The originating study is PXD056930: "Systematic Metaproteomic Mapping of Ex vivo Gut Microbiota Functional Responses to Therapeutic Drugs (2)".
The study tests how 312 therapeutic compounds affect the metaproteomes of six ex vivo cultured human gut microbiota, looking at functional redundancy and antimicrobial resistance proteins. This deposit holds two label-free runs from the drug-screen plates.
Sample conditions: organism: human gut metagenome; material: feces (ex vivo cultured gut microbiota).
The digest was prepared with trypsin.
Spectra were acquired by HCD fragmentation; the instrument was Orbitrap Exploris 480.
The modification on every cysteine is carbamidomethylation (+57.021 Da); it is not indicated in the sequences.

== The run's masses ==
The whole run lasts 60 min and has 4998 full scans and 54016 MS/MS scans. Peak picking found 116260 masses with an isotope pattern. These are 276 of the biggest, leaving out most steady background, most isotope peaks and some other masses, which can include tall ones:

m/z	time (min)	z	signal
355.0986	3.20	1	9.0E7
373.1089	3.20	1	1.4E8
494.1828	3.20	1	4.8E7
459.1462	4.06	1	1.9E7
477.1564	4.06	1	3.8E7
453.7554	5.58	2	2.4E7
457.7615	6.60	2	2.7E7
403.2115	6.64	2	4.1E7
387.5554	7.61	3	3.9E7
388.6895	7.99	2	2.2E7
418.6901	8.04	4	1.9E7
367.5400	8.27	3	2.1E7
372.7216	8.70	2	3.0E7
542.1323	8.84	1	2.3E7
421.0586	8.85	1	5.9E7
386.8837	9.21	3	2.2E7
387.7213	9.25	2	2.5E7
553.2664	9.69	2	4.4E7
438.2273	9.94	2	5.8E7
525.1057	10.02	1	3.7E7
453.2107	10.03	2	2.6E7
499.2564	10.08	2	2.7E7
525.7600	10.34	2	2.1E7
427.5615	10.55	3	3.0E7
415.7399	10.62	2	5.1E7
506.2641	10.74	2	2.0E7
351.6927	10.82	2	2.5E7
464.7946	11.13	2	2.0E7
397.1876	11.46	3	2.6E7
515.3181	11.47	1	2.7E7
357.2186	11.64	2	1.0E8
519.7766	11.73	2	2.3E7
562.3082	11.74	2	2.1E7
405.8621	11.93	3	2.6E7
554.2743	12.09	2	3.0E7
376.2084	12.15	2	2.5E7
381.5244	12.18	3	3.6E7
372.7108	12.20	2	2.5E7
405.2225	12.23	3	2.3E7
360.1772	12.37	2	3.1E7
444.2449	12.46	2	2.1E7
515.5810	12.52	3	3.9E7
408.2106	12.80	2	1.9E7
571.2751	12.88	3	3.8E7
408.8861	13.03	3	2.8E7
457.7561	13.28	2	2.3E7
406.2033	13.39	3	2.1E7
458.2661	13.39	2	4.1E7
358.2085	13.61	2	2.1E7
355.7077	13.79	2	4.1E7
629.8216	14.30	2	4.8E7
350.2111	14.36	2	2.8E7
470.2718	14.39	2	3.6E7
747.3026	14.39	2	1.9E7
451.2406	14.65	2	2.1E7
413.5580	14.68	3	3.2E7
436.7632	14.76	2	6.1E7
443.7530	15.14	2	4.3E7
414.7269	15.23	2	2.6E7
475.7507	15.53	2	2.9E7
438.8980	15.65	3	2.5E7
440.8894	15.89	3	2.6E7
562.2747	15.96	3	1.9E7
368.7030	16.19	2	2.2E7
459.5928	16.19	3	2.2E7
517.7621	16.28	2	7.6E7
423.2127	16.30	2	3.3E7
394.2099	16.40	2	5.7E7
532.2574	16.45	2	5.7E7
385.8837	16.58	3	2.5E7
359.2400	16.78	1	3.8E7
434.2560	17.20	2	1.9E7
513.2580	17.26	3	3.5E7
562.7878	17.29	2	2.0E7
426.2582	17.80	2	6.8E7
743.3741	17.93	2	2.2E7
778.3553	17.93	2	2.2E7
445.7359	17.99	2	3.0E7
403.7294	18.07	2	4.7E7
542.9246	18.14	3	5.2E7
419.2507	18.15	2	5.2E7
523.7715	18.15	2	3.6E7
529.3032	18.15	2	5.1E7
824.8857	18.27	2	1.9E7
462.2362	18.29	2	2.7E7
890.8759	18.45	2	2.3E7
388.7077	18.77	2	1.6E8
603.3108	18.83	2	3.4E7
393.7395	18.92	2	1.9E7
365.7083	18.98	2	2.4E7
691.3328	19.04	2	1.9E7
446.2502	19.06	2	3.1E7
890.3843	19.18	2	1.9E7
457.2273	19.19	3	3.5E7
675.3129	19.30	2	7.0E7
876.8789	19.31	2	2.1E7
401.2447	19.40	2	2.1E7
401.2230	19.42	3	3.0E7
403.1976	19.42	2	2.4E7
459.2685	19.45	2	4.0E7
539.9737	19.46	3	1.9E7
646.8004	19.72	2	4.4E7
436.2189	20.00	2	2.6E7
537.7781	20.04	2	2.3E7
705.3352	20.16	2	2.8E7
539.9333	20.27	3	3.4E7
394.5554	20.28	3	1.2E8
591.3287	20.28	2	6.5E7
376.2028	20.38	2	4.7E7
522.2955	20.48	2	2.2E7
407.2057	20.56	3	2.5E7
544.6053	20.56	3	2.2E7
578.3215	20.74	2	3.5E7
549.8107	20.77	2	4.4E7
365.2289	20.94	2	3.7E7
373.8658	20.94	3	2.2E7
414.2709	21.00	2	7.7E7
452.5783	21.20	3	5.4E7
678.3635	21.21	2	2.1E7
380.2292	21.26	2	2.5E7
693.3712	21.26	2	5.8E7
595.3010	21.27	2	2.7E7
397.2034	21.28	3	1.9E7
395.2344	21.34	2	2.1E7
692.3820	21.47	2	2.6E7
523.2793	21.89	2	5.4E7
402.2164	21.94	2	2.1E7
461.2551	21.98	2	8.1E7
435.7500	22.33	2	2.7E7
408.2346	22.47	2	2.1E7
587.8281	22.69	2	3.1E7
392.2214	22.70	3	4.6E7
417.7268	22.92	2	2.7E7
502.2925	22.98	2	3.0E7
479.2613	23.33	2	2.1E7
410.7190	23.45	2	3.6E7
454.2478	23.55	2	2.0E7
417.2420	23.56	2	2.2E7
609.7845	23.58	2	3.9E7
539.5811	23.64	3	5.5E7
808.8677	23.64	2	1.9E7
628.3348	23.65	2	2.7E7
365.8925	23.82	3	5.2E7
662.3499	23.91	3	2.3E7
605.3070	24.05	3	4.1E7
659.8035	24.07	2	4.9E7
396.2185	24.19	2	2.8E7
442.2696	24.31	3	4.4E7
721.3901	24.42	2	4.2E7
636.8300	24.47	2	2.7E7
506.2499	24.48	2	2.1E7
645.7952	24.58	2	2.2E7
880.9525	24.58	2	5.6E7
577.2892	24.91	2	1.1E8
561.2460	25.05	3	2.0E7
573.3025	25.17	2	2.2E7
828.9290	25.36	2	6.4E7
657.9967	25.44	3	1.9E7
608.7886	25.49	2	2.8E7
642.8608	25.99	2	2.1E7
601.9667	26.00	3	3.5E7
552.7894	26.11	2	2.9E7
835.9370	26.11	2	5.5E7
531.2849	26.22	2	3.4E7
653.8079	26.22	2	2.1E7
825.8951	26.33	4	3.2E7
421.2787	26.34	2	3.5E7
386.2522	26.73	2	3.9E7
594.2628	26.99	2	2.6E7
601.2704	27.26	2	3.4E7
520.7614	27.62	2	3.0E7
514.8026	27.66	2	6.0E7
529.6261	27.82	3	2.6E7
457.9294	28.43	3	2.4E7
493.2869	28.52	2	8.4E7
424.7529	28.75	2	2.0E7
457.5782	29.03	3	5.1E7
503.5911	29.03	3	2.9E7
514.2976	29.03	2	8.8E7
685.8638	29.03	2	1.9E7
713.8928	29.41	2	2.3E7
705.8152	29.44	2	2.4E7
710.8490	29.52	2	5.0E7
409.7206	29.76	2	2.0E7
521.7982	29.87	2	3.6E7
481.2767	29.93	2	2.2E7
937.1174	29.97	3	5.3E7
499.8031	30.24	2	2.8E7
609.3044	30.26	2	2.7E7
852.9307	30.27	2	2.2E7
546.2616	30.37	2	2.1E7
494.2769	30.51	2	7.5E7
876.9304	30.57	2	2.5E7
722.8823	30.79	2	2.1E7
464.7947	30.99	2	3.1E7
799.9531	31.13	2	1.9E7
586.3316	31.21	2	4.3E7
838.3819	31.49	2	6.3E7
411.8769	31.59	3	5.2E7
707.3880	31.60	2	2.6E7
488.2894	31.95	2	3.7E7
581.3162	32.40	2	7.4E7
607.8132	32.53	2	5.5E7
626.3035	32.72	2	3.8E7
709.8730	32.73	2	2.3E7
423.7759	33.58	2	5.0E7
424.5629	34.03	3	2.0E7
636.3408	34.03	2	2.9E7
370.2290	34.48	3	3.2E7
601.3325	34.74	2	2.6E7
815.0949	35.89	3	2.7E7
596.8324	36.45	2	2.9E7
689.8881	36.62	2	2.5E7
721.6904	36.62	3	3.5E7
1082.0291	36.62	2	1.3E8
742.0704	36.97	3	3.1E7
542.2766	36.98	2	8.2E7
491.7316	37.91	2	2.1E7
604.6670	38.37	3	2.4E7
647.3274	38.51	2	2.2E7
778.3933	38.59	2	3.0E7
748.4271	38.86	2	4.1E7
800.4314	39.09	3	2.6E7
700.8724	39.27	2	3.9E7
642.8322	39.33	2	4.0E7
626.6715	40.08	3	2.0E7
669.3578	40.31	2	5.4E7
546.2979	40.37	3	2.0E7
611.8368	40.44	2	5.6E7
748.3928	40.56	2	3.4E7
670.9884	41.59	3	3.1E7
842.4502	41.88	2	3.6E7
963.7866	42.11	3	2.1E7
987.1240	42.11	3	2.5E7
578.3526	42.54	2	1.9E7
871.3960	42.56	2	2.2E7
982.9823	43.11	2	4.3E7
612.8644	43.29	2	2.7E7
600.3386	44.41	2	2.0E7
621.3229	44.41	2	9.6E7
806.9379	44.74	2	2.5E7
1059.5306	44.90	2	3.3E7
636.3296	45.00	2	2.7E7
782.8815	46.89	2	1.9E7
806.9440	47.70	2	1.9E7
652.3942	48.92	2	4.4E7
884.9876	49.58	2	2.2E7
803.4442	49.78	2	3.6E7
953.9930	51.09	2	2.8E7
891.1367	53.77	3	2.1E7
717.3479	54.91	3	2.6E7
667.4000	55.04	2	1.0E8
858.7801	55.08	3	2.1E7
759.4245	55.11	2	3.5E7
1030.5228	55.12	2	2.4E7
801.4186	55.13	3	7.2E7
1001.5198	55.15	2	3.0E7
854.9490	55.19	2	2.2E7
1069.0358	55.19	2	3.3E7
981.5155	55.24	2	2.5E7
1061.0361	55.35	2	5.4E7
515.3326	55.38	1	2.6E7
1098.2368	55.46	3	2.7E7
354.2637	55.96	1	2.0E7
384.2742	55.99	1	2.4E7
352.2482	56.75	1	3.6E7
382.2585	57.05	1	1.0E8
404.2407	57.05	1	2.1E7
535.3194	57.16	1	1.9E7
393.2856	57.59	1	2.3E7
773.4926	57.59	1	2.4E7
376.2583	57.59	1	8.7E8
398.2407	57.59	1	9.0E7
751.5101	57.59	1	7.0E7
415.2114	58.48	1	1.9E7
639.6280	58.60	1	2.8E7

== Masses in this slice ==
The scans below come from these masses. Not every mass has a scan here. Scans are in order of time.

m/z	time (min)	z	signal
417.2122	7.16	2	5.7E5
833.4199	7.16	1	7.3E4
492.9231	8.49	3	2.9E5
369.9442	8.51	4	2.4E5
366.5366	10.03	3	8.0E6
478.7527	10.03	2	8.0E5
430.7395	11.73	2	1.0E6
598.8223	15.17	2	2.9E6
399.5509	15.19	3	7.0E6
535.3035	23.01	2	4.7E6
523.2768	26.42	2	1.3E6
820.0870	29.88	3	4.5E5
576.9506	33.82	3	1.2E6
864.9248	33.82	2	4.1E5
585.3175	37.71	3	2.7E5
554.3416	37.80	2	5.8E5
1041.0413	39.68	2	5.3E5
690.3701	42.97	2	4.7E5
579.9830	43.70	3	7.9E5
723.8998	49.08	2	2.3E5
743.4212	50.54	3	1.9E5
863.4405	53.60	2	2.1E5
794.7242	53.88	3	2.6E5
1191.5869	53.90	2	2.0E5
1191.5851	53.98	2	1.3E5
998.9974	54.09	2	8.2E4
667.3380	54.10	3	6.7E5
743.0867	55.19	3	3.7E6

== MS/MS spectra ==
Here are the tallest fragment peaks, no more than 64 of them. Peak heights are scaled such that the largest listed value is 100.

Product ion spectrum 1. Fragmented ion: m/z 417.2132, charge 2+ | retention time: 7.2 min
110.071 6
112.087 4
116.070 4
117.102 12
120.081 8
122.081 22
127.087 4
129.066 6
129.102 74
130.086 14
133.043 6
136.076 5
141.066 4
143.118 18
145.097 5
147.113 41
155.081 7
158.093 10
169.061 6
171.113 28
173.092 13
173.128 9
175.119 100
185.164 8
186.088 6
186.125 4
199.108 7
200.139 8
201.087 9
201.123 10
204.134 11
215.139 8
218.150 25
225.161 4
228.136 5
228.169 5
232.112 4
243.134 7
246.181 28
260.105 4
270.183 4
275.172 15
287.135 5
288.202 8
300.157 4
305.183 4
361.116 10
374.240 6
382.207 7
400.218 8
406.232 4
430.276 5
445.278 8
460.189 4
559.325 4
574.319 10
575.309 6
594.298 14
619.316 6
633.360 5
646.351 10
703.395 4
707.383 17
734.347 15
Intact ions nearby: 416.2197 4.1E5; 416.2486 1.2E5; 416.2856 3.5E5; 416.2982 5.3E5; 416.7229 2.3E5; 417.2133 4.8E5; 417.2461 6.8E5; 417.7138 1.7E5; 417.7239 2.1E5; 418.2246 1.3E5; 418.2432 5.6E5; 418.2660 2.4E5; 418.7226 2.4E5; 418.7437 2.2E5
Candidates, best first:
1. VCEAVAGK 99%
Annotation: y1 at 147.113, y2 at 204.134, y3 at 275.172, y4 at 374.240, y5 at 445.278, y6 at 574.319, y7 at 734.347, b2 at 260.105, b4 at 460.189, y1-H2O at 129.102, y1-NH3 at 130.086, y2-H2O at 186.125, a2 at 232.112, immonium C(cam) at 133.043

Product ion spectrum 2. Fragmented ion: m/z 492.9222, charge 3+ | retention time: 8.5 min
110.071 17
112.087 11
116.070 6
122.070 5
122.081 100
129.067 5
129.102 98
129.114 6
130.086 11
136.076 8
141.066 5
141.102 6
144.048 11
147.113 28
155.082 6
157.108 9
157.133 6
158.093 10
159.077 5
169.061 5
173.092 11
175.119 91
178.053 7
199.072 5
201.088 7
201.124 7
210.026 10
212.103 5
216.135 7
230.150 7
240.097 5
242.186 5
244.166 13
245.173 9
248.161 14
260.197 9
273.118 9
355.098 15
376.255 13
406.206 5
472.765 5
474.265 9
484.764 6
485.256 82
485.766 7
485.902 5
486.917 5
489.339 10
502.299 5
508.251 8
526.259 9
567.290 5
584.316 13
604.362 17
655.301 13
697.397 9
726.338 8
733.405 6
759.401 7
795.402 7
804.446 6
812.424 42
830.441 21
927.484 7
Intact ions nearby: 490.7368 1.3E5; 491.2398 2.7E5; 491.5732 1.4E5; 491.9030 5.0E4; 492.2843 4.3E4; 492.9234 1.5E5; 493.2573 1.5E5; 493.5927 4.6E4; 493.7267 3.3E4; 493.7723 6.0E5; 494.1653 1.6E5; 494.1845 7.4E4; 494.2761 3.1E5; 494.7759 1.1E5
Candidates, best first:
1. EGASKAEAEDIKTK 99%
Annotation: y1 at 147.113, y2 at 248.161, y3 at 376.255, y4 at 489.339, y4 2+ at 245.173, y5 at 604.362, y6 at 733.405, y7 at 804.446, y1-H2O at 129.102, y1-NH3 at 130.086, y2-H2O at 230.150, y2-NH3 2+ at 116.070, b2-H2O at 169.061, b3-H2O at 240.097, b6-H2O at 526.259, b7-H2O at 655.301, b8-H2O at 726.338, a2 at 159.077, precursor-H2O 3+ at 486.917

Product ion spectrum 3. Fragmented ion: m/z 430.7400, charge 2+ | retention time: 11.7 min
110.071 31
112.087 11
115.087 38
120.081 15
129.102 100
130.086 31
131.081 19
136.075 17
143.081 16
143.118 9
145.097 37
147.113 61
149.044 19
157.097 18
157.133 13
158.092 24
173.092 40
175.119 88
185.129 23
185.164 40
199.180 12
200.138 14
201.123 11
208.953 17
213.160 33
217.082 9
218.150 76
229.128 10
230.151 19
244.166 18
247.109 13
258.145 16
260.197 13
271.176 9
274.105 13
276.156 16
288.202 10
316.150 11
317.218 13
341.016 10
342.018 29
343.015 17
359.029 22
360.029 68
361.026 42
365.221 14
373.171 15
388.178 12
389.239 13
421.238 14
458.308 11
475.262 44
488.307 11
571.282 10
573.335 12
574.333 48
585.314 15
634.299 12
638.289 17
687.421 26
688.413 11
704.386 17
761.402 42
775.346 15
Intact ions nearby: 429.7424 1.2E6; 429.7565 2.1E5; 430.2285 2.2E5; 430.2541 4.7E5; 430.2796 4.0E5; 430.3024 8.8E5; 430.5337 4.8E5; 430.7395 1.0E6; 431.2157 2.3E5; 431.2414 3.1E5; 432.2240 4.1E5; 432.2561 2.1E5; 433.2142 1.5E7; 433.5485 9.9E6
Candidates, best first:
1. VGSEVIEK 95%
Annotation: y1 at 147.113, y2 at 276.156, y3 at 389.239, y4 at 488.307, y6 at 704.386, y7 at 761.402, b2 at 157.097, b4 at 373.171, y1-NH3 at 130.086, y2-H2O at 258.145, a2 at 129.102, internal GSE at 274.105, internal SEV at 316.150

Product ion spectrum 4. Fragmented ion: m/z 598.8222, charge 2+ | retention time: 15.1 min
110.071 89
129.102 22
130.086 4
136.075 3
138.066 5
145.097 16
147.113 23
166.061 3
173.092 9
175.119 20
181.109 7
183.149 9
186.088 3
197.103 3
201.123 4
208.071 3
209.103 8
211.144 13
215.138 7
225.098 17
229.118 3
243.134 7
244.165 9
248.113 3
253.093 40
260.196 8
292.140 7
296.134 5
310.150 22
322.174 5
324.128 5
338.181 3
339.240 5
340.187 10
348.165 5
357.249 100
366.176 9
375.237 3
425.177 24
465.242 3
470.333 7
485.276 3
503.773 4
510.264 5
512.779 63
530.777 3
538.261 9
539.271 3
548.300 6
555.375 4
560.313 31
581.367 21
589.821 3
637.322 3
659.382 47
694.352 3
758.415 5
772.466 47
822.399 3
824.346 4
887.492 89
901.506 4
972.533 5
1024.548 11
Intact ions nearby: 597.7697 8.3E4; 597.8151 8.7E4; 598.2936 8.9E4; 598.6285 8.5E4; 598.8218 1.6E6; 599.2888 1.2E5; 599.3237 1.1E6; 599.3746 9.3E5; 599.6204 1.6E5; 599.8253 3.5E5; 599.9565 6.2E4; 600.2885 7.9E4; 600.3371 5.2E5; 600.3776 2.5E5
Candidates, best first:
1. TAHDIVGQTVR 99%
Annotation: y1 at 175.119, y3 at 375.237, y5 at 560.313, y6 at 659.382, y7 at 772.466, y8 at 887.492, y9 at 1024.548, y9 2+ at 512.779, y10 2+ at 548.300, b2 at 173.092, b3 at 310.150, b4 at 425.177, b5 at 538.261, b7 at 694.352, y9-H2O 2+ at 503.773, b3-H2O at 292.140, a2 at 145.097, a5 at 510.264, precursor-H2O 2+ at 589.821, internal AH-CO at 181.109, internal GQ at 186.088, internal TV at 201.123, internal AH at 209.103, internal HD-CO at 225.098, internal DI at 229.118, internal HD at 253.093, internal AHD at 324.128, internal HDI at 366.176, internal HDIV at 465.242, immonium H at 110.071

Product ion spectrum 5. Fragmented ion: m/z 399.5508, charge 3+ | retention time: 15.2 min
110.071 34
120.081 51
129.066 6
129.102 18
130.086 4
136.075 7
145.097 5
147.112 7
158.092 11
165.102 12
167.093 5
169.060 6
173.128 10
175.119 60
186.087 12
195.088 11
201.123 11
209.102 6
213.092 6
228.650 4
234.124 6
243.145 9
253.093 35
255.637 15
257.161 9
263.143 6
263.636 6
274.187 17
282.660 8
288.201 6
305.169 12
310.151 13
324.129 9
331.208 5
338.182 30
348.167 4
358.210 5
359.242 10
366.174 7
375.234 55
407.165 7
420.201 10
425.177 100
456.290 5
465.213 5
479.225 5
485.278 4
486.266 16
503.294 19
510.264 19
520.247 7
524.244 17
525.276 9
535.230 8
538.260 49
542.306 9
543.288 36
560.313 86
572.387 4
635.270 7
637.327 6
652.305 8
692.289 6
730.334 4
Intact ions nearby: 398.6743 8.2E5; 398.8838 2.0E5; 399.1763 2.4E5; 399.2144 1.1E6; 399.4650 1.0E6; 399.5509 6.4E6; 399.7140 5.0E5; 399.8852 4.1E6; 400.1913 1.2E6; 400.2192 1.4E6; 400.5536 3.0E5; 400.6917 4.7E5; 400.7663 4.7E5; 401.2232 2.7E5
Same neutral mass as scan 4, at another charge and at about the same time. The peaks in common include scan 4's b3, b4, b5, y1, y3 and y5.
Candidates, best first:
1. TAHDIVGQTVR 99%
Annotation: y1 at 175.119, y2 at 274.187, y3 at 375.234, y4 at 503.294, y5 at 560.313, b3 at 310.151, b4 at 425.177, b4 2+ at 213.092, b5 at 538.260, b6 at 637.327, y1-NH3 at 158.092, y2-NH3 at 257.161, y3-NH3 at 358.210, y4-H2O at 485.278, y4-NH3 at 486.266, y4-H2O 2+ at 243.145, y5-H2O at 542.306, y5-NH3 at 543.288, b4-H2O at 407.165, b5-H2O at 520.247, a2 at 145.097, a5 at 510.264, internal TV-CO at 173.128, internal GQ at 186.087, internal TV at 201.123, internal AH at 209.102, internal HD at 253.093, internal AHD at 324.129, internal HDI at 366.174, immonium H at 110.071

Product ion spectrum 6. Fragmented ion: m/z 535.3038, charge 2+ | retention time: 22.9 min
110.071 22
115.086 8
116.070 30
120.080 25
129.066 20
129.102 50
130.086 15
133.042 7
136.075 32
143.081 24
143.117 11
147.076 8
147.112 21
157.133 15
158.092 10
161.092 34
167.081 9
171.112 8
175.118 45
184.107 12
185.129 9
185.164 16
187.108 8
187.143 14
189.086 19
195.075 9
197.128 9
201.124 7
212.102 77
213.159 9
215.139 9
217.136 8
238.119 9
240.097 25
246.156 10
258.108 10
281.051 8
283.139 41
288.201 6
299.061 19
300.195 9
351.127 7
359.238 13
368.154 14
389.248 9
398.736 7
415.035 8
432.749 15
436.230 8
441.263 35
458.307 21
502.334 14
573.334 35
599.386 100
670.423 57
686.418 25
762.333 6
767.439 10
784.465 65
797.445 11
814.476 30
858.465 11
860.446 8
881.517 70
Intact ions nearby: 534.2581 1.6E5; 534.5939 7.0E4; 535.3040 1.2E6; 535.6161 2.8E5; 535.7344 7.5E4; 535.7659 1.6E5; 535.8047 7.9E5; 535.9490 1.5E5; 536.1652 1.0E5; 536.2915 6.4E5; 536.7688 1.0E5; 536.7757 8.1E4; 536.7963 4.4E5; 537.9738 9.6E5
Candidates, best first:
1. STPNAPLTIR 99%
Annotation: y1 at 175.118, y2 at 288.201, y3 at 389.248, y4 at 502.334, y5 at 599.386, y5 2+ at 300.195, y6 at 670.423, y7 at 784.465, y8 at 881.517, y8 2+ at 441.263, b2 at 189.086, y1-NH3 at 158.092, y7-NH3 at 767.439, y8-NH3 2+ at 432.749, a2 at 161.092, internal PNA at 283.139

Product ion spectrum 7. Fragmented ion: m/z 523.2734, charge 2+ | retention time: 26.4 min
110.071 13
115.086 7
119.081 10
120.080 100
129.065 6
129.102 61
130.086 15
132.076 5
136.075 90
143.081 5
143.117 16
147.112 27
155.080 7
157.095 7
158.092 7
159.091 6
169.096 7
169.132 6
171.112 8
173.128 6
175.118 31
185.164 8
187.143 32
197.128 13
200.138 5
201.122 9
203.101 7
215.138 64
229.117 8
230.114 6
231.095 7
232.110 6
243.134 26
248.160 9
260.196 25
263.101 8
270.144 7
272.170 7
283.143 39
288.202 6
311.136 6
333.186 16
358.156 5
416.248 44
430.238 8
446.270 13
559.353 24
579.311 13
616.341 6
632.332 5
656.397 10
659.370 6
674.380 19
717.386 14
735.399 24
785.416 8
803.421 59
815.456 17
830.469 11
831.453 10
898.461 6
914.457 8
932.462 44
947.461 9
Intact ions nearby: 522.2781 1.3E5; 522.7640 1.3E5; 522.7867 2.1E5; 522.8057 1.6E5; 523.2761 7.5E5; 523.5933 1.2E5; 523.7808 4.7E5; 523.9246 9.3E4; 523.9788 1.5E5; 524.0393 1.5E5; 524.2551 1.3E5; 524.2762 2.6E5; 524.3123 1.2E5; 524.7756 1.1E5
Candidates, best first:
1. FYGVYPATK 99%
Annotation: y1 at 147.112, y2 at 248.160, y4 at 416.248, y5 at 579.311, y7 at 735.399, y8 at 898.461, b2 at 311.136, y1-H2O at 129.102, y1-NH3 at 130.086, y7-H2O at 717.386, a2 at 283.143, internal PAT at 270.144, immonium F at 120.080, immonium Y at 136.075

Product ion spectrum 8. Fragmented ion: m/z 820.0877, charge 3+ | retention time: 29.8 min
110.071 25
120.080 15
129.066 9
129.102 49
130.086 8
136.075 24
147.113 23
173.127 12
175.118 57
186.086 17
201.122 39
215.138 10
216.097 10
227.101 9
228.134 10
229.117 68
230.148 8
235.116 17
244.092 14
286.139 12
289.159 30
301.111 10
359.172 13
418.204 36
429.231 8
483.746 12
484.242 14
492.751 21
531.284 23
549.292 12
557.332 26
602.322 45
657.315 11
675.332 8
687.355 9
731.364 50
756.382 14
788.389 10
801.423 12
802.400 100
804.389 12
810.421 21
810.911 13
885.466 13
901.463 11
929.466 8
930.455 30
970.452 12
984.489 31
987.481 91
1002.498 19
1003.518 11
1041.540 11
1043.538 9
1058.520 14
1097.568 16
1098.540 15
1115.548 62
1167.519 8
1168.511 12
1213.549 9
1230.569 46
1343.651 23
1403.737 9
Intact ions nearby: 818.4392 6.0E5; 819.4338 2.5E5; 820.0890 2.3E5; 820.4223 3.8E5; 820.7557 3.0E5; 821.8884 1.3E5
Candidates, best first:
1. VEVTKENTTIIDGAGQAEAIENR 99%
Annotation: y1 at 175.118, y2 at 289.159, y3 at 418.204, y4 at 531.284, y5 at 602.322, y6 at 731.364, y7 at 802.400, y8 at 930.455, y9 at 987.481, y10 at 1058.520, y11 at 1115.548, y12 at 1230.569, y13 at 1343.651, b2 at 229.117, b4 at 429.231, b5 at 557.332, b8 at 901.463, b9 at 1002.498, y9-NH3 at 970.452, y12-NH3 at 1213.549, b9-H2O at 984.489, b9-H2O 2+ at 492.751, b10-H2O at 1097.568, b10-H2O 2+ at 549.292, b15-NH3 2+ at 756.382, a2 at 201.122, internal GA at 129.066, internal GQ at 186.086, internal TI at 215.138, internal NT at 216.097, internal TK at 230.148, internal EN at 244.092, internal IDG at 286.139, internal DGAG at 301.111

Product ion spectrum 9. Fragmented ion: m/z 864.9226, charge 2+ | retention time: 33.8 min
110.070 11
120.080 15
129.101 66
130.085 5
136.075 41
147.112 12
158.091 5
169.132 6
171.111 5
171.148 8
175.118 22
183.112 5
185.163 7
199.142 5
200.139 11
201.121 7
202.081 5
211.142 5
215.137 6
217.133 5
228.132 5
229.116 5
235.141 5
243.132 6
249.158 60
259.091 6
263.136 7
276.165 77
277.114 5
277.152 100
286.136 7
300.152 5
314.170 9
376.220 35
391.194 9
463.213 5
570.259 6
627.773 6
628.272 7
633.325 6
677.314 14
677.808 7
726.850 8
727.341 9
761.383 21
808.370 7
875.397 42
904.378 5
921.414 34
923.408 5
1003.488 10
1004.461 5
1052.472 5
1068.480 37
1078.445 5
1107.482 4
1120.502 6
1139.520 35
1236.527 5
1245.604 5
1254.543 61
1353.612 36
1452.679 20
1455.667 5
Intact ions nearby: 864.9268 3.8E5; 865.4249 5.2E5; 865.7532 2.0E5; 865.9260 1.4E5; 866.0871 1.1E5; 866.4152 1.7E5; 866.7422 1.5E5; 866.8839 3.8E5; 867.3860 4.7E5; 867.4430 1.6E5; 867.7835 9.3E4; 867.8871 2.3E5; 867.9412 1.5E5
Candidates, best first:
1. LYVVDAFCGANKDTR 99%
Annotation: y1 at 175.118, y2 at 276.165, y3 at 391.194, y5 at 633.325, y7 at 761.383, y8 at 921.414, y9 at 1068.480, y10 at 1139.520, y10 2+ at 570.259, y11 at 1254.543, y11 2+ at 627.773, y12 at 1353.612, y12 2+ at 677.314, y13 at 1452.679, y13 2+ at 726.850, y14 2+ at 808.370, b2 at 277.152, b3 at 376.220, b13 2+ at 727.341, y1-NH3 at 158.091, y8-NH3 at 904.378, y11-H2O at 1236.527, a2 at 249.158, internal VV-CO at 171.148, internal VV at 199.142, internal YV-CO at 235.141, internal YV at 263.136, internal VDA at 286.136, internal VVD at 314.170, immonium F at 120.080, immonium Y at 136.075, y11 2+ isotope at 628.272

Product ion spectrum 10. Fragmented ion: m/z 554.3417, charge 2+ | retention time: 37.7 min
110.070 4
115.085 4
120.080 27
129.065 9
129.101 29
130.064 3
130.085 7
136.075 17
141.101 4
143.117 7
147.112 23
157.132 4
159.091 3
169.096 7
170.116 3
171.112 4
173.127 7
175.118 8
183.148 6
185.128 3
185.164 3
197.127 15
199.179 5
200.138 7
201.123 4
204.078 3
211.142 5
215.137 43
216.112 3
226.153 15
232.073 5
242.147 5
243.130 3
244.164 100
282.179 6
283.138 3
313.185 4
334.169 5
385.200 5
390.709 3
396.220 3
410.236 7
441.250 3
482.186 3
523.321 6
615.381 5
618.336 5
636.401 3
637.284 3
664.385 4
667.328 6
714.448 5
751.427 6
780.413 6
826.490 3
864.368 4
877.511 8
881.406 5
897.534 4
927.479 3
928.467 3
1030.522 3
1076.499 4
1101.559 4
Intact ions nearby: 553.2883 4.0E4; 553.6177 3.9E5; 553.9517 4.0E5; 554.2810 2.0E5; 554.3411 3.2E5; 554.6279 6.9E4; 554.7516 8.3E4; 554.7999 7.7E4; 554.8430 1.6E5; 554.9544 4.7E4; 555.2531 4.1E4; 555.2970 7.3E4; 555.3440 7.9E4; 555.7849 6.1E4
Candidates, best first:
1. IPALQIIDPK 98%
Annotation: y1 at 147.112, y2 at 244.164, y7 at 826.490, y8 at 897.534, b2 at 211.142, b3 at 282.179, b5 at 523.321, b6 at 636.401, y1-H2O at 129.101, y1-NH3 at 130.085, y2-H2O at 226.153, a2 at 183.148, internal ALQ at 313.185, internal PALQ at 410.236

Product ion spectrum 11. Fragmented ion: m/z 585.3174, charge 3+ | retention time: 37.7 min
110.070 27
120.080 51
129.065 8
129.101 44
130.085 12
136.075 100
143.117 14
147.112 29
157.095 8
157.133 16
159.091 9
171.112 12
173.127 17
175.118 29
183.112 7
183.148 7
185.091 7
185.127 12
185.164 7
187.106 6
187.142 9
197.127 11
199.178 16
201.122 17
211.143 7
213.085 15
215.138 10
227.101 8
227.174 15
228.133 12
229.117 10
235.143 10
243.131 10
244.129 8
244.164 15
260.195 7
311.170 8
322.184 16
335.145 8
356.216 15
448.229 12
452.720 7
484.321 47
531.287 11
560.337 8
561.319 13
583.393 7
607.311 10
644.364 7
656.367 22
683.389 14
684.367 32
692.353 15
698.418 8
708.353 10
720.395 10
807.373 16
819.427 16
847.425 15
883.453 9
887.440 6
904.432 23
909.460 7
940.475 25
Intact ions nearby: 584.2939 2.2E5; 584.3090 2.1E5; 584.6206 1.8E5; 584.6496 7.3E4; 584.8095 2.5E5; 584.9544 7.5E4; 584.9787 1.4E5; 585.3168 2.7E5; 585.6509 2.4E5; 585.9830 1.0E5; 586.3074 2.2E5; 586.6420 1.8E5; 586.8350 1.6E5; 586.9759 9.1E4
Candidates, best first:
1. LAHIFTPEM[Oxidation]DVPLVR 99%
Annotation: y1 at 175.118, y4 at 484.321, y5 at 583.393, y6 at 698.418, b2 at 185.127, b3 at 322.184, b6 at 683.389, b8 at 909.460, y12-NH3 2+ at 708.353, a2 at 157.133, immonium H at 110.070, immonium F at 120.080
Probable co-eluting peptide: LREEGVYPDMLLCR/3 at m/z 584.29, with y2 at 335.145, y3 at 448.229, b6 at 684.367, y5 at 692.353, b7 at 847.425, y7 at 904.432

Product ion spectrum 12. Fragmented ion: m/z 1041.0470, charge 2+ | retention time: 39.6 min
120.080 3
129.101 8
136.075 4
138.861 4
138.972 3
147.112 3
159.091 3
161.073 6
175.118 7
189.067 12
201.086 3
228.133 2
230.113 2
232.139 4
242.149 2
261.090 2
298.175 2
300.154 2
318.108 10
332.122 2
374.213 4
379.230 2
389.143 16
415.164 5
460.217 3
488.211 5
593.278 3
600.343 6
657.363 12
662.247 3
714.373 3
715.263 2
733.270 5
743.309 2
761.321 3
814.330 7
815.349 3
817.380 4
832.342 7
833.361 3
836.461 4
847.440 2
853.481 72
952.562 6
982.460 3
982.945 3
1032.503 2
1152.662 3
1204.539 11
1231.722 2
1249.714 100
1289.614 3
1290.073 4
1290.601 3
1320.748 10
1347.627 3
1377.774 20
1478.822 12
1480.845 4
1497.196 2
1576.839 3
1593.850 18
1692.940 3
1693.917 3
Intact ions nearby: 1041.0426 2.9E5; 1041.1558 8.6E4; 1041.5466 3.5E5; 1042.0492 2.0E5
Candidates, best first:
1. GMEAVDTGAPISVPVGPGTLGR 90%
Annotation: y1 at 175.118, y2 at 232.139, y6 at 600.343, y7 at 657.363, y9 at 853.481, y10 at 952.562, y12 at 1152.662, y13 at 1249.714, y14 at 1320.748, y15 at 1377.774, y16 at 1478.822, y17 at 1593.850, b2 at 189.067, b3 at 318.108, b4 at 389.143, b5 at 488.211, b9 at 832.342, y9-NH3 at 836.461, y13-H2O at 1231.722, y17-NH3 at 1576.839, b9-H2O at 814.330, a2 at 161.073, a5 at 460.217, internal EA at 201.086, internal TGA at 230.113, internal ME at 261.090, internal PIS at 298.175, internal EAV at 300.154, internal MEA at 332.122

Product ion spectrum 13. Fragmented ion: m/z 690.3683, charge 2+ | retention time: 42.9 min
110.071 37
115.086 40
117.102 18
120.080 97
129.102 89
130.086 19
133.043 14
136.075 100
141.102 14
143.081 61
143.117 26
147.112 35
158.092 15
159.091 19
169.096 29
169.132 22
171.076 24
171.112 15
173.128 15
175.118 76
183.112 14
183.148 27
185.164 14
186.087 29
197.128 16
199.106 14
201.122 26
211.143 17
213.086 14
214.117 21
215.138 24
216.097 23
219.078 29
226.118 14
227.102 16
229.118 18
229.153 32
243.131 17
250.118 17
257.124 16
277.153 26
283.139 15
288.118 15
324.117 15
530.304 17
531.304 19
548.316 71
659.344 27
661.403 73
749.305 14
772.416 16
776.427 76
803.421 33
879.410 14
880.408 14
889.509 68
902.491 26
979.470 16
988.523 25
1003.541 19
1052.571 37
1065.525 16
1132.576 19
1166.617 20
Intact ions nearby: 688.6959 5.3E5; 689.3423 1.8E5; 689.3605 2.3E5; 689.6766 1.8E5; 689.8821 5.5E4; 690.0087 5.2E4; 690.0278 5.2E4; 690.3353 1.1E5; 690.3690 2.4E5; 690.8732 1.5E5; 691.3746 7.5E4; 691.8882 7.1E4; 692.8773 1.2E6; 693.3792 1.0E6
Candidates, best first:
1. AAANYLDLPLYR 50%
2. AAANYLDIPLYR 50%
Annotation (first sequence): y1 at 175.118, y4 at 548.316, y5 at 661.403, y6 at 776.427, y7 at 889.509, y8 at 1052.571, y9 at 1166.617, b2 at 143.081, b3 at 214.117, y1-NH3 at 158.092, y4-H2O at 530.304, a2 at 115.086, internal AAN at 257.124, immonium Y at 136.075

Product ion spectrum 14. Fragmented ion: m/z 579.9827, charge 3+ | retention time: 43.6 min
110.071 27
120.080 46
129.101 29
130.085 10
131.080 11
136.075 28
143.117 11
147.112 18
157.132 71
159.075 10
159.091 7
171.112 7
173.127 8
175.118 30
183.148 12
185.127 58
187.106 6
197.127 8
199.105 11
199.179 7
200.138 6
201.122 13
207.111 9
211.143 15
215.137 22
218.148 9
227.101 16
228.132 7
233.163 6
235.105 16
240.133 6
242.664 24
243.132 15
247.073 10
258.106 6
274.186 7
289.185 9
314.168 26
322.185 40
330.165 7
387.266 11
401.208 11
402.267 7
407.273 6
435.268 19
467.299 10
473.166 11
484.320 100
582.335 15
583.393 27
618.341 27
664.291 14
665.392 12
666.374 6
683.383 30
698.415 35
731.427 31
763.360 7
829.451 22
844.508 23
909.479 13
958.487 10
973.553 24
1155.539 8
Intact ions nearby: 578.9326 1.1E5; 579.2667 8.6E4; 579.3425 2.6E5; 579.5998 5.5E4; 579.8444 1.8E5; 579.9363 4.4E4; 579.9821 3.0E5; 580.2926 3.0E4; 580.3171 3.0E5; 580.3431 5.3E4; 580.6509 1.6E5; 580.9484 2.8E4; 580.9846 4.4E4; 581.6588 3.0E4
Against scan 11, the neutral mass is about 16.00 Da lighter. The peaks in common include that scan's b2, b3, b6, b8, y1, y4, y5 and y6.
Candidates, best first:
1. LAHIFTPEMDVPLVR 99%
Annotation: y1 at 175.118, y2 at 274.186, y3 at 387.266, y4 at 484.320, y4 2+ at 242.664, y5 at 583.393, y6 at 698.415, y7 at 829.451, y8 at 958.487, b2 at 185.127, b3 at 322.185, b4 at 435.268, b5 at 582.335, b6 at 683.383, b8 at 909.479, b10 at 1155.539, y4-NH3 at 467.299, a2 at 157.132, a4 at 407.273, internal TP-CO at 171.112, internal PL-CO at 183.148, internal VP at 197.127, internal TP at 199.105, internal PL at 211.143, internal PE at 227.101, internal MD at 247.073, internal PEMD at 473.166, immonium H at 110.071, immonium F at 120.080
Probable co-eluting peptide: ALEIISELAAK/2 at m/z 579.34, with y1 at 147.112, y2 at 218.148, y3 at 289.185, b3 at 314.168, y4 at 402.267, y6 at 618.341, y7 at 731.427, y8 at 844.508, y9 at 973.553

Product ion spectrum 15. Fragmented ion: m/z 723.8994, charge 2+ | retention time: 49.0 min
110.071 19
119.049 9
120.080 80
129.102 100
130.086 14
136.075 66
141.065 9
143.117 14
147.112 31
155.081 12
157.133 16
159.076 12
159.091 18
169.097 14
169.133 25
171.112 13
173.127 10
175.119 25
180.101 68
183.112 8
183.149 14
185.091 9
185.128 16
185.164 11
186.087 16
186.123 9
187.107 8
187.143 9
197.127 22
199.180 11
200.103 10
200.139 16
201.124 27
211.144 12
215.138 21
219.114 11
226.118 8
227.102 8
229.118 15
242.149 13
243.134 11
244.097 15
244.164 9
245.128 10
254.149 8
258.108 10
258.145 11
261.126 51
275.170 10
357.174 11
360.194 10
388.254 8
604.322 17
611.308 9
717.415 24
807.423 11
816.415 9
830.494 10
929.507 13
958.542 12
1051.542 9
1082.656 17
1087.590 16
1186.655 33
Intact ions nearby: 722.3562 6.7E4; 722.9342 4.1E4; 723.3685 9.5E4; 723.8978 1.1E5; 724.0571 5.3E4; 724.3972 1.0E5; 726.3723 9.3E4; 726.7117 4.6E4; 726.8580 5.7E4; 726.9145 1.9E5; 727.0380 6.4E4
Candidates, best first:
1. LM[Oxidation]VEQILTDLQK 99%
Annotation: y1 at 147.112, y2 at 275.170, y3 at 388.254, y5 at 604.322, y6 at 717.415, y7 at 830.494, y8 at 958.542, y9 at 1087.590, y10 at 1186.655, b2 at 261.126, b3 at 360.194, y1-H2O at 129.102, y1-NH3 at 130.086, y2-NH3 at 258.145, b2-CH4SO at 197.127, internal VEQ at 357.174

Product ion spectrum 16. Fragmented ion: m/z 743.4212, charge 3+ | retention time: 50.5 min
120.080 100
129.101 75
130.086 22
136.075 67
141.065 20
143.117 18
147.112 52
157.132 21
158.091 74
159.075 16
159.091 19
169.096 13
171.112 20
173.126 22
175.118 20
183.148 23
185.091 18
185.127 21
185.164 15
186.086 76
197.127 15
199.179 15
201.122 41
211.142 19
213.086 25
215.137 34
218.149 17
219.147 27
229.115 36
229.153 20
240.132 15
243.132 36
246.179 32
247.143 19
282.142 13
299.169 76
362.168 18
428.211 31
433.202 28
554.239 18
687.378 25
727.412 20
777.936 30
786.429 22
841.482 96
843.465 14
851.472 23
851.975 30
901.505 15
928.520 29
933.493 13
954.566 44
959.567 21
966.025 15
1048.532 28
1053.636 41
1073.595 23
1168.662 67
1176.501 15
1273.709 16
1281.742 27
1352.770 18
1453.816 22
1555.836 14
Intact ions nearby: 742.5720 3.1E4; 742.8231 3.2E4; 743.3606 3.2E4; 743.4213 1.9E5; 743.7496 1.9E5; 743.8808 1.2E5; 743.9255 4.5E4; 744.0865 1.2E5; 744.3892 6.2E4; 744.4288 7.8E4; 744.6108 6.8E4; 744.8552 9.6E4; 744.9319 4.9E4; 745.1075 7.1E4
Candidates, best first:
1. NALEVFTTALN[Deamidated]NVRPLVEVK 85%
Annotation: y1 at 147.112, y2 at 246.179, y9 at 1053.636, y10 at 1168.662, y11 at 1281.742, y12 at 1352.770, y13 at 1453.816, y13 2+ at 727.412, y14 2+ at 777.936, y15 2+ at 851.472, b2 at 186.086, b3 at 299.169, b4 at 428.211, y1-H2O at 129.101, y1-NH3 at 130.086, y2-NH3 at 229.153, b3-NH3 at 282.142, a2 at 158.091, immonium F at 120.080, y15 2+ isotope at 851.975

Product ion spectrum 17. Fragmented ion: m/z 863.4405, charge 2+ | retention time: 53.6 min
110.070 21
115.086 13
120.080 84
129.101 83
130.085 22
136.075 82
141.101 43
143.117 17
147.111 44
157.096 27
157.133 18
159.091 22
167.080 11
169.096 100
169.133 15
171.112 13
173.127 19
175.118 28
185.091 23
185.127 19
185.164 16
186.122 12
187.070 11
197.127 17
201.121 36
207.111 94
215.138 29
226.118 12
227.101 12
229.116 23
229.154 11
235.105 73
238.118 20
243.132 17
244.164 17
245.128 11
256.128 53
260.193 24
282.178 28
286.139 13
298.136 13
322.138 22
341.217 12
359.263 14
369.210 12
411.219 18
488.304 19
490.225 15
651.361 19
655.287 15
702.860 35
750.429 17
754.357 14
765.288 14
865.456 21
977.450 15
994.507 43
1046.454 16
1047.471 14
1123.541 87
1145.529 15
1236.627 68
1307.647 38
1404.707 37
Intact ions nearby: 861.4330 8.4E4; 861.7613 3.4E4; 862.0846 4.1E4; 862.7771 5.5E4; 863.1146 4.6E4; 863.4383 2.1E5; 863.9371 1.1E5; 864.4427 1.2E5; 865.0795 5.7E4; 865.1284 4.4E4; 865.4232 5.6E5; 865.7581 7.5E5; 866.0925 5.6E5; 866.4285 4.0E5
Candidates, best first:
1. SFSPAIEEDVYEVLK 90%
Annotation: y1 at 147.111, y2 at 260.193, y3 at 359.263, y4 at 488.304, y5 at 651.361, y6 at 750.429, y7 at 865.456, y8 at 994.507, y9 at 1123.541, y10 at 1236.627, y11 at 1307.647, y12 at 1404.707, y12 2+ at 702.860, b2 at 235.105, b3 at 322.138, b5 at 490.225, y1-H2O at 129.101, y1-NH3 at 130.085, a2 at 207.111, internal PA-CO at 141.101, internal SP-CO at 157.096, internal AI-CO at 157.133, internal SP-H2O at 167.080, internal PA at 169.096, internal SP at 185.091, internal AI at 185.127, internal EV-CO at 201.121, internal IE-CO at 215.138, internal EV at 229.116, internal SPA-H2O at 238.118, internal IE at 243.132, internal SPA at 256.128, internal PAI at 282.178, internal SPAI at 369.210, internal PAIE at 411.219, internal PAIEED at 655.287, immonium F at 120.080, immonium Y at 136.075

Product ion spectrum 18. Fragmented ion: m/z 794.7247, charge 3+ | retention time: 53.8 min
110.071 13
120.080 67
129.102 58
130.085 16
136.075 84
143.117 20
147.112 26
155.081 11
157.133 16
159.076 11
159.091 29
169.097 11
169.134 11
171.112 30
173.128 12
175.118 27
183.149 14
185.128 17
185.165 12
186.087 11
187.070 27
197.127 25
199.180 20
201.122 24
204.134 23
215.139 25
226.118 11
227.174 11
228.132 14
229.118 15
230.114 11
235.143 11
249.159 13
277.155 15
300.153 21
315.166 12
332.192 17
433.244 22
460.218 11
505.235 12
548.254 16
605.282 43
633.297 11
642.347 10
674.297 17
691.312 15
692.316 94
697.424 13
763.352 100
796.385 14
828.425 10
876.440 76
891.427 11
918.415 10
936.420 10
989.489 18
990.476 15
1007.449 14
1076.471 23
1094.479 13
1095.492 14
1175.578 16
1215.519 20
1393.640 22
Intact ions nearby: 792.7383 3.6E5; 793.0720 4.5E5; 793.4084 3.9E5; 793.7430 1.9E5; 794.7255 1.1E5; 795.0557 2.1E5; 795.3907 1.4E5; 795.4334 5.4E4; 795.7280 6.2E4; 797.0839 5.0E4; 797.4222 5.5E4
Candidates, best first:
1. VGANYWSSAASLGEILASGDTQGK 99%
Annotation: y1 at 147.112, y2 at 204.134, y3 at 332.192, y4 at 433.244, y5 at 548.254, y6 at 605.282, y7 at 692.316, y8 at 763.352, y9 at 876.440, y12 at 1175.578, b3 at 228.132, b5 at 505.235, b6 at 691.312, b9 at 936.420, b10 at 1007.449, b11 at 1094.479, b14 at 1393.640, y1-NH3 at 130.085, y3-NH3 at 315.166, b6-NH3 at 674.297, b9-H2O at 918.415, b11-H2O at 1076.471, a2 at 129.102, internal LG-CO at 143.117, internal LA-CO at 157.133, internal SA at 159.076, internal LG at 171.112, internal SL-CO at 173.128, internal LA at 185.128, internal AN at 186.087, internal GE at 187.070, internal IL-CO at 199.180, internal SL at 201.122, internal IL at 227.174, internal TQ at 230.114, internal LGE at 300.153, immonium Y at 136.075, immonium W at 159.091, b11 isotope at 1095.492

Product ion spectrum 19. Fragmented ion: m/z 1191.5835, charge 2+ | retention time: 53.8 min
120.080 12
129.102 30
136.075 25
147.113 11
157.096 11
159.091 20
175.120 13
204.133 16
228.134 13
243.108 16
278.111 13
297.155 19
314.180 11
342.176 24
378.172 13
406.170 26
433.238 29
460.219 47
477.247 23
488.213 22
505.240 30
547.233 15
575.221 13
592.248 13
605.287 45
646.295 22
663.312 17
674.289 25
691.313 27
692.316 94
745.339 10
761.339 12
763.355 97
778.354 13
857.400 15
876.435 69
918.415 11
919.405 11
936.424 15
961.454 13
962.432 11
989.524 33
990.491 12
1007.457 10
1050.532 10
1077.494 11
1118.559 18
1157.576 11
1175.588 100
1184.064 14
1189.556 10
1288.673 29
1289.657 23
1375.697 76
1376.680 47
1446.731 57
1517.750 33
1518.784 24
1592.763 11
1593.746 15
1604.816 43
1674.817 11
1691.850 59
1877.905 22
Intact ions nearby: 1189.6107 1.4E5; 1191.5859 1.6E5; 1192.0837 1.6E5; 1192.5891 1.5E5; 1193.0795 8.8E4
Same neutral mass as scan 18, in a different charge state and at about the same time. Shared peaks include scan 18's y1, y2, y4, y6, y7, y8, y9 and y12.
Candidates, best first:
1. VGANYWSSAASLGEILASGDTQGK 99%
Annotation: y1 at 147.113, y2 at 204.133, y4 at 433.238, y6 at 605.287, y7 at 692.316, y8 at 763.355, y9 at 876.435, y10 at 989.524, y11 at 1118.559, y12 at 1175.588, y13 at 1288.673, y14 at 1375.697, y15 at 1446.731, y16 at 1517.750, y17 at 1604.816, y18 at 1691.850, y19 at 1877.905, b2 at 157.096, b3 at 228.134, b4 at 342.176, b5 at 505.240, b6 at 691.313, b7 at 778.354, b9 at 936.424, b10 at 1007.457, y3-H2O at 314.180, y8-H2O at 745.339, y12-H2O at 1157.576, y18-NH3 at 1674.817, b5-NH3 at 488.213, b6-NH3 at 674.289, b9-H2O at 918.415, b9-NH3 at 919.405, b12-H2O at 1189.556, a2 at 129.102, a5 at 477.247, internal GAN at 243.108, internal NY at 278.111, internal GANY at 406.170, immonium Y at 136.075, immonium W at 159.091

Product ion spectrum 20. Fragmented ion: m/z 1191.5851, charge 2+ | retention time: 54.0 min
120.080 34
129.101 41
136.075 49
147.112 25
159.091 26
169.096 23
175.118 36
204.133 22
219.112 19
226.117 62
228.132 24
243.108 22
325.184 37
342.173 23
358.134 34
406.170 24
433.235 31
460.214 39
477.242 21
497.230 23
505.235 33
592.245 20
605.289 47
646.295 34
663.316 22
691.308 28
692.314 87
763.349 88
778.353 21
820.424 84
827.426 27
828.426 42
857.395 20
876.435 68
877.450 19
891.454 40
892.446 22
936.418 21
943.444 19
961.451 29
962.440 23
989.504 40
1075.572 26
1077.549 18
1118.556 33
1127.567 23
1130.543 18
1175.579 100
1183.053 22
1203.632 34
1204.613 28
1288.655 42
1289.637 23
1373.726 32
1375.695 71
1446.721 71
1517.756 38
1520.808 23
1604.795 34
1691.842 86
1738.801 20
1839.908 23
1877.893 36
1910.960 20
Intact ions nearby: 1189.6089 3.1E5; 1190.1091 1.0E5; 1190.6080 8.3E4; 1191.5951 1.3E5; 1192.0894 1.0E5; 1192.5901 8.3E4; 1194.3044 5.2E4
Same precursor as scan 19 and at about the same time. Recurring here: scan 19's y12, y13, y14, y15, y16, y17, y18 and y19.
Candidates, best first:
1. VGANYWSSAASLGEILASGDTQGK 99%
Annotation: y1 at 147.112, y2 at 204.133, y4 at 433.235, y6 at 605.289, y7 at 692.314, y8 at 763.349, y9 at 876.435, y10 at 989.504, y11 at 1118.556, y12 at 1175.579, y13 at 1288.655, y14 at 1375.695, y15 at 1446.721, y16 at 1517.756, y17 at 1604.795, y18 at 1691.842, y19 at 1877.893, b3 at 228.132, b4 at 342.173, b5 at 505.235, b6 at 691.308, b7 at 778.353, b9 at 936.418, a2 at 129.101, a5 at 477.242, a6 at 663.316, precursor-NH3 2+ at 1183.053, internal GAN at 243.108, internal GANY at 406.170, immonium Y at 136.075, immonium W at 159.091

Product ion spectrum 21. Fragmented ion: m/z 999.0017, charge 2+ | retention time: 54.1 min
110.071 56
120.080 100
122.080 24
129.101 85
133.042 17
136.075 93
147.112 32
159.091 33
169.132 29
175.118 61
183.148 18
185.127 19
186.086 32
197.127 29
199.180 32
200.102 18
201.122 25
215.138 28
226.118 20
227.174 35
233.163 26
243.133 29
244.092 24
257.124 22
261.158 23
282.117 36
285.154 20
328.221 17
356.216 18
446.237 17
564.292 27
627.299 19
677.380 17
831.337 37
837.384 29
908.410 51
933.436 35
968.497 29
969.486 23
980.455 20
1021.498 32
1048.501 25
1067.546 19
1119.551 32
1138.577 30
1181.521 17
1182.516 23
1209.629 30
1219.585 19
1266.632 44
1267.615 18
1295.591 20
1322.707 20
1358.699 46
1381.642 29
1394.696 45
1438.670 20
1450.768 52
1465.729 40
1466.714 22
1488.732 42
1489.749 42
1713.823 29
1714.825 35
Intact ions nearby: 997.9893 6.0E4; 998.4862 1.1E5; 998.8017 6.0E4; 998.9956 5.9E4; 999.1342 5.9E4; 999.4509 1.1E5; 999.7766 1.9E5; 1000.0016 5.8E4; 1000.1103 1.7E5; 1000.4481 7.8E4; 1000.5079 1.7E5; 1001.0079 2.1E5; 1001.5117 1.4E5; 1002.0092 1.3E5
Candidates, best first:
1. ELAAFAQFASDLDDVTRK 90%
Annotation: y1 at 147.112, y10 at 1119.551, y11 at 1266.632, y12 at 1394.696, y13 at 1465.729, b2 at 243.133, y1-H2O at 129.101, a2 at 215.138, immonium F at 120.080

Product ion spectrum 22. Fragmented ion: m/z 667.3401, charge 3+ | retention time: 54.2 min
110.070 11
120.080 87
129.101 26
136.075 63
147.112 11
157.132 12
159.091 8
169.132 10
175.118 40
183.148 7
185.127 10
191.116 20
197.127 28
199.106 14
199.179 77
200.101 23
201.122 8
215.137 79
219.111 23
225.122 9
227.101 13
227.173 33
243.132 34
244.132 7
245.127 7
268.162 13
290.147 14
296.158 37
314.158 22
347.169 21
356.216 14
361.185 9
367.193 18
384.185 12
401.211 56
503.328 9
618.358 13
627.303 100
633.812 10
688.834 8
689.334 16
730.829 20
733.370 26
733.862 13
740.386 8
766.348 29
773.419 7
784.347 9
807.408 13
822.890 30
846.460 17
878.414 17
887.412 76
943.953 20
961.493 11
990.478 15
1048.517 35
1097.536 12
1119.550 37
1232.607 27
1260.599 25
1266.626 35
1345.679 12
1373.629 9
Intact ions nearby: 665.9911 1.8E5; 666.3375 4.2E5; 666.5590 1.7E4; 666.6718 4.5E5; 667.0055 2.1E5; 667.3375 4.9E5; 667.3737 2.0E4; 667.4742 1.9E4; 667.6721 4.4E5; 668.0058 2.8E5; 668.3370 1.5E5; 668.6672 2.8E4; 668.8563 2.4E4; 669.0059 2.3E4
Candidates, best first:
1. ELAAFAQFASDLDDVTRK selected as M+3 85%
2. ELAAFAQ[Deamidated]FASDLDDVTRK selected as M+2 15%
Annotation (first sequence): y1 at 147.112, y4 at 503.328, y5 at 618.358, y6 at 733.370, y6 2+ at 367.193, y7 at 846.460, y8 at 961.493, y9 at 1048.517, y10 at 1119.550, y11 at 1266.626, y11 2+ at 633.812, b2 at 243.132, y1-H2O at 129.101, y12-H2O 2+ at 688.834, y12-NH3 2+ at 689.334, b2-H2O at 225.122, b3-H2O at 296.158, a2 at 215.137, internal AAF at 290.147, internal FAQ at 347.169, internal AAFA at 361.185, immonium F at 120.080

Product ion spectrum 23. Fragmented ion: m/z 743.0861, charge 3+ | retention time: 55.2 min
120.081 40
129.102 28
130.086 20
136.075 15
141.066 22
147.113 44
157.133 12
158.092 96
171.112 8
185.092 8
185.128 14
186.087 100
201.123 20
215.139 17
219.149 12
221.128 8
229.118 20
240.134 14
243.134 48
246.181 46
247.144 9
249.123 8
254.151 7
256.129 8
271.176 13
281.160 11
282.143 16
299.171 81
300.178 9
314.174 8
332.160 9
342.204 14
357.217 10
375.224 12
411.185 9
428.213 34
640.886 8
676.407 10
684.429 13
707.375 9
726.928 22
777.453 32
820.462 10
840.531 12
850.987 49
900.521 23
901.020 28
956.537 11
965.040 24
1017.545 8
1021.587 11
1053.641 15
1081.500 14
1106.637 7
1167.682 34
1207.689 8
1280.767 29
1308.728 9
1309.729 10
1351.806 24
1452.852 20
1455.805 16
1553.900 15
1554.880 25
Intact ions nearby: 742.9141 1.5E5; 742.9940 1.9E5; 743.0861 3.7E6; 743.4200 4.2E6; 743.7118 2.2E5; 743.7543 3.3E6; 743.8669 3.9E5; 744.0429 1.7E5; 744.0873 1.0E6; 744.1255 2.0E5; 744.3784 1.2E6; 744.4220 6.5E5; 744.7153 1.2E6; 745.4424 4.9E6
Relative to scan 16, this peptide measures about 1.01 Da lighter. The peaks in common include that scan's b2, b3, b4, y1, y2 and y9. Moved by the same mass, divided by the ion's charge: scan 16's y10 to 1167.682, y15 2+ to 850.987.
Candidates, best first:
1. NALEVFTTALNNVRPLVEVK 99%
Annotation: y1 at 147.113, y2 at 246.181, y3 at 375.224, y6 at 684.429, y7 at 840.531, y9 at 1053.641, y10 at 1167.682, y11 at 1280.767, y11 2+ at 640.886, y12 at 1351.806, y12 2+ at 676.407, y13 at 1452.852, y13 2+ at 726.928, y14 at 1553.900, y14 2+ at 777.453, y15 2+ at 850.987, y16 2+ at 900.521, y17 2+ at 965.040, y18 2+ at 1021.587, b2 at 186.087, b3 at 299.171, b4 at 428.213, y1-H2O at 129.102, y1-NH3 at 130.086, y3-H2O at 357.217, y17-NH3 2+ at 956.537, b3-H2O at 281.160, b3-NH3 at 282.143, b4-NH3 at 411.185, a2 at 158.092, a3 at 271.176, internal AL-CO at 157.133, internal AL at 185.128, internal EV-CO at 201.123, internal LE-CO at 215.139, internal VF-CO at 219.149, internal FT-CO at 221.128, internal EV at 229.118, internal LE at 243.134, internal VF at 247.144, internal FT at 249.123, internal LEV at 342.204, immonium F at 120.081, y16 2+ isotope at 901.020

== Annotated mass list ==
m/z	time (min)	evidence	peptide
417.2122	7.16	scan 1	VCEAVAGK
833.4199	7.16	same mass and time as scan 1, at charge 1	VCEAVAGK
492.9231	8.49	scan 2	EGASKAEAEDIKTK
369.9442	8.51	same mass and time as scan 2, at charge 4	EGASKAEAEDIKTK
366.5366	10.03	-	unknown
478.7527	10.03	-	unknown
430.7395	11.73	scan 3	VGSEVIEK
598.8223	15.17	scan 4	TAHDIVGQTVR
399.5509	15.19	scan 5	TAHDIVGQTVR
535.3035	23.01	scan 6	STPNAPLTIR
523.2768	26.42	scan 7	FYGVYPATK
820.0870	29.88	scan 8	VEVTKENTTIIDGAGQAEAIENR
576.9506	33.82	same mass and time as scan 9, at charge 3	LYVVDAFCGANKDTR
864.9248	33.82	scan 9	LYVVDAFCGANKDTR
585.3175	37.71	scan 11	LAHIFTPEM[Oxidation]DVPLVR
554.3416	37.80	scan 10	IPALQIIDPK
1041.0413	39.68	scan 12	GMEAVDTGAPISVPVGPGTLGR
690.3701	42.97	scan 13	AAANYLDLPLYR (I or L uncertain)
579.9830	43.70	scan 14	LAHIFTPEMDVPLVR
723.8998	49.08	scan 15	LM[Oxidation]VEQILTDLQK
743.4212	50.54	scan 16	NALEVFTTALN[Deamidated]NVRPLVEVK
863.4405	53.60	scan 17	SFSPAIEEDVYEVLK
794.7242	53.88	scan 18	VGANYWSSAASLGEILASGDTQGK
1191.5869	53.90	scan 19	VGANYWSSAASLGEILASGDTQGK
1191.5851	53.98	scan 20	VGANYWSSAASLGEILASGDTQGK
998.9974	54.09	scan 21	ELAAFAQFASDLDDVTRK
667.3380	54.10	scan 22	ELAAFAQFASDLDDVTRK selected as M+3
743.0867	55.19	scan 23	NALEVFTTALNNVRPLVEVK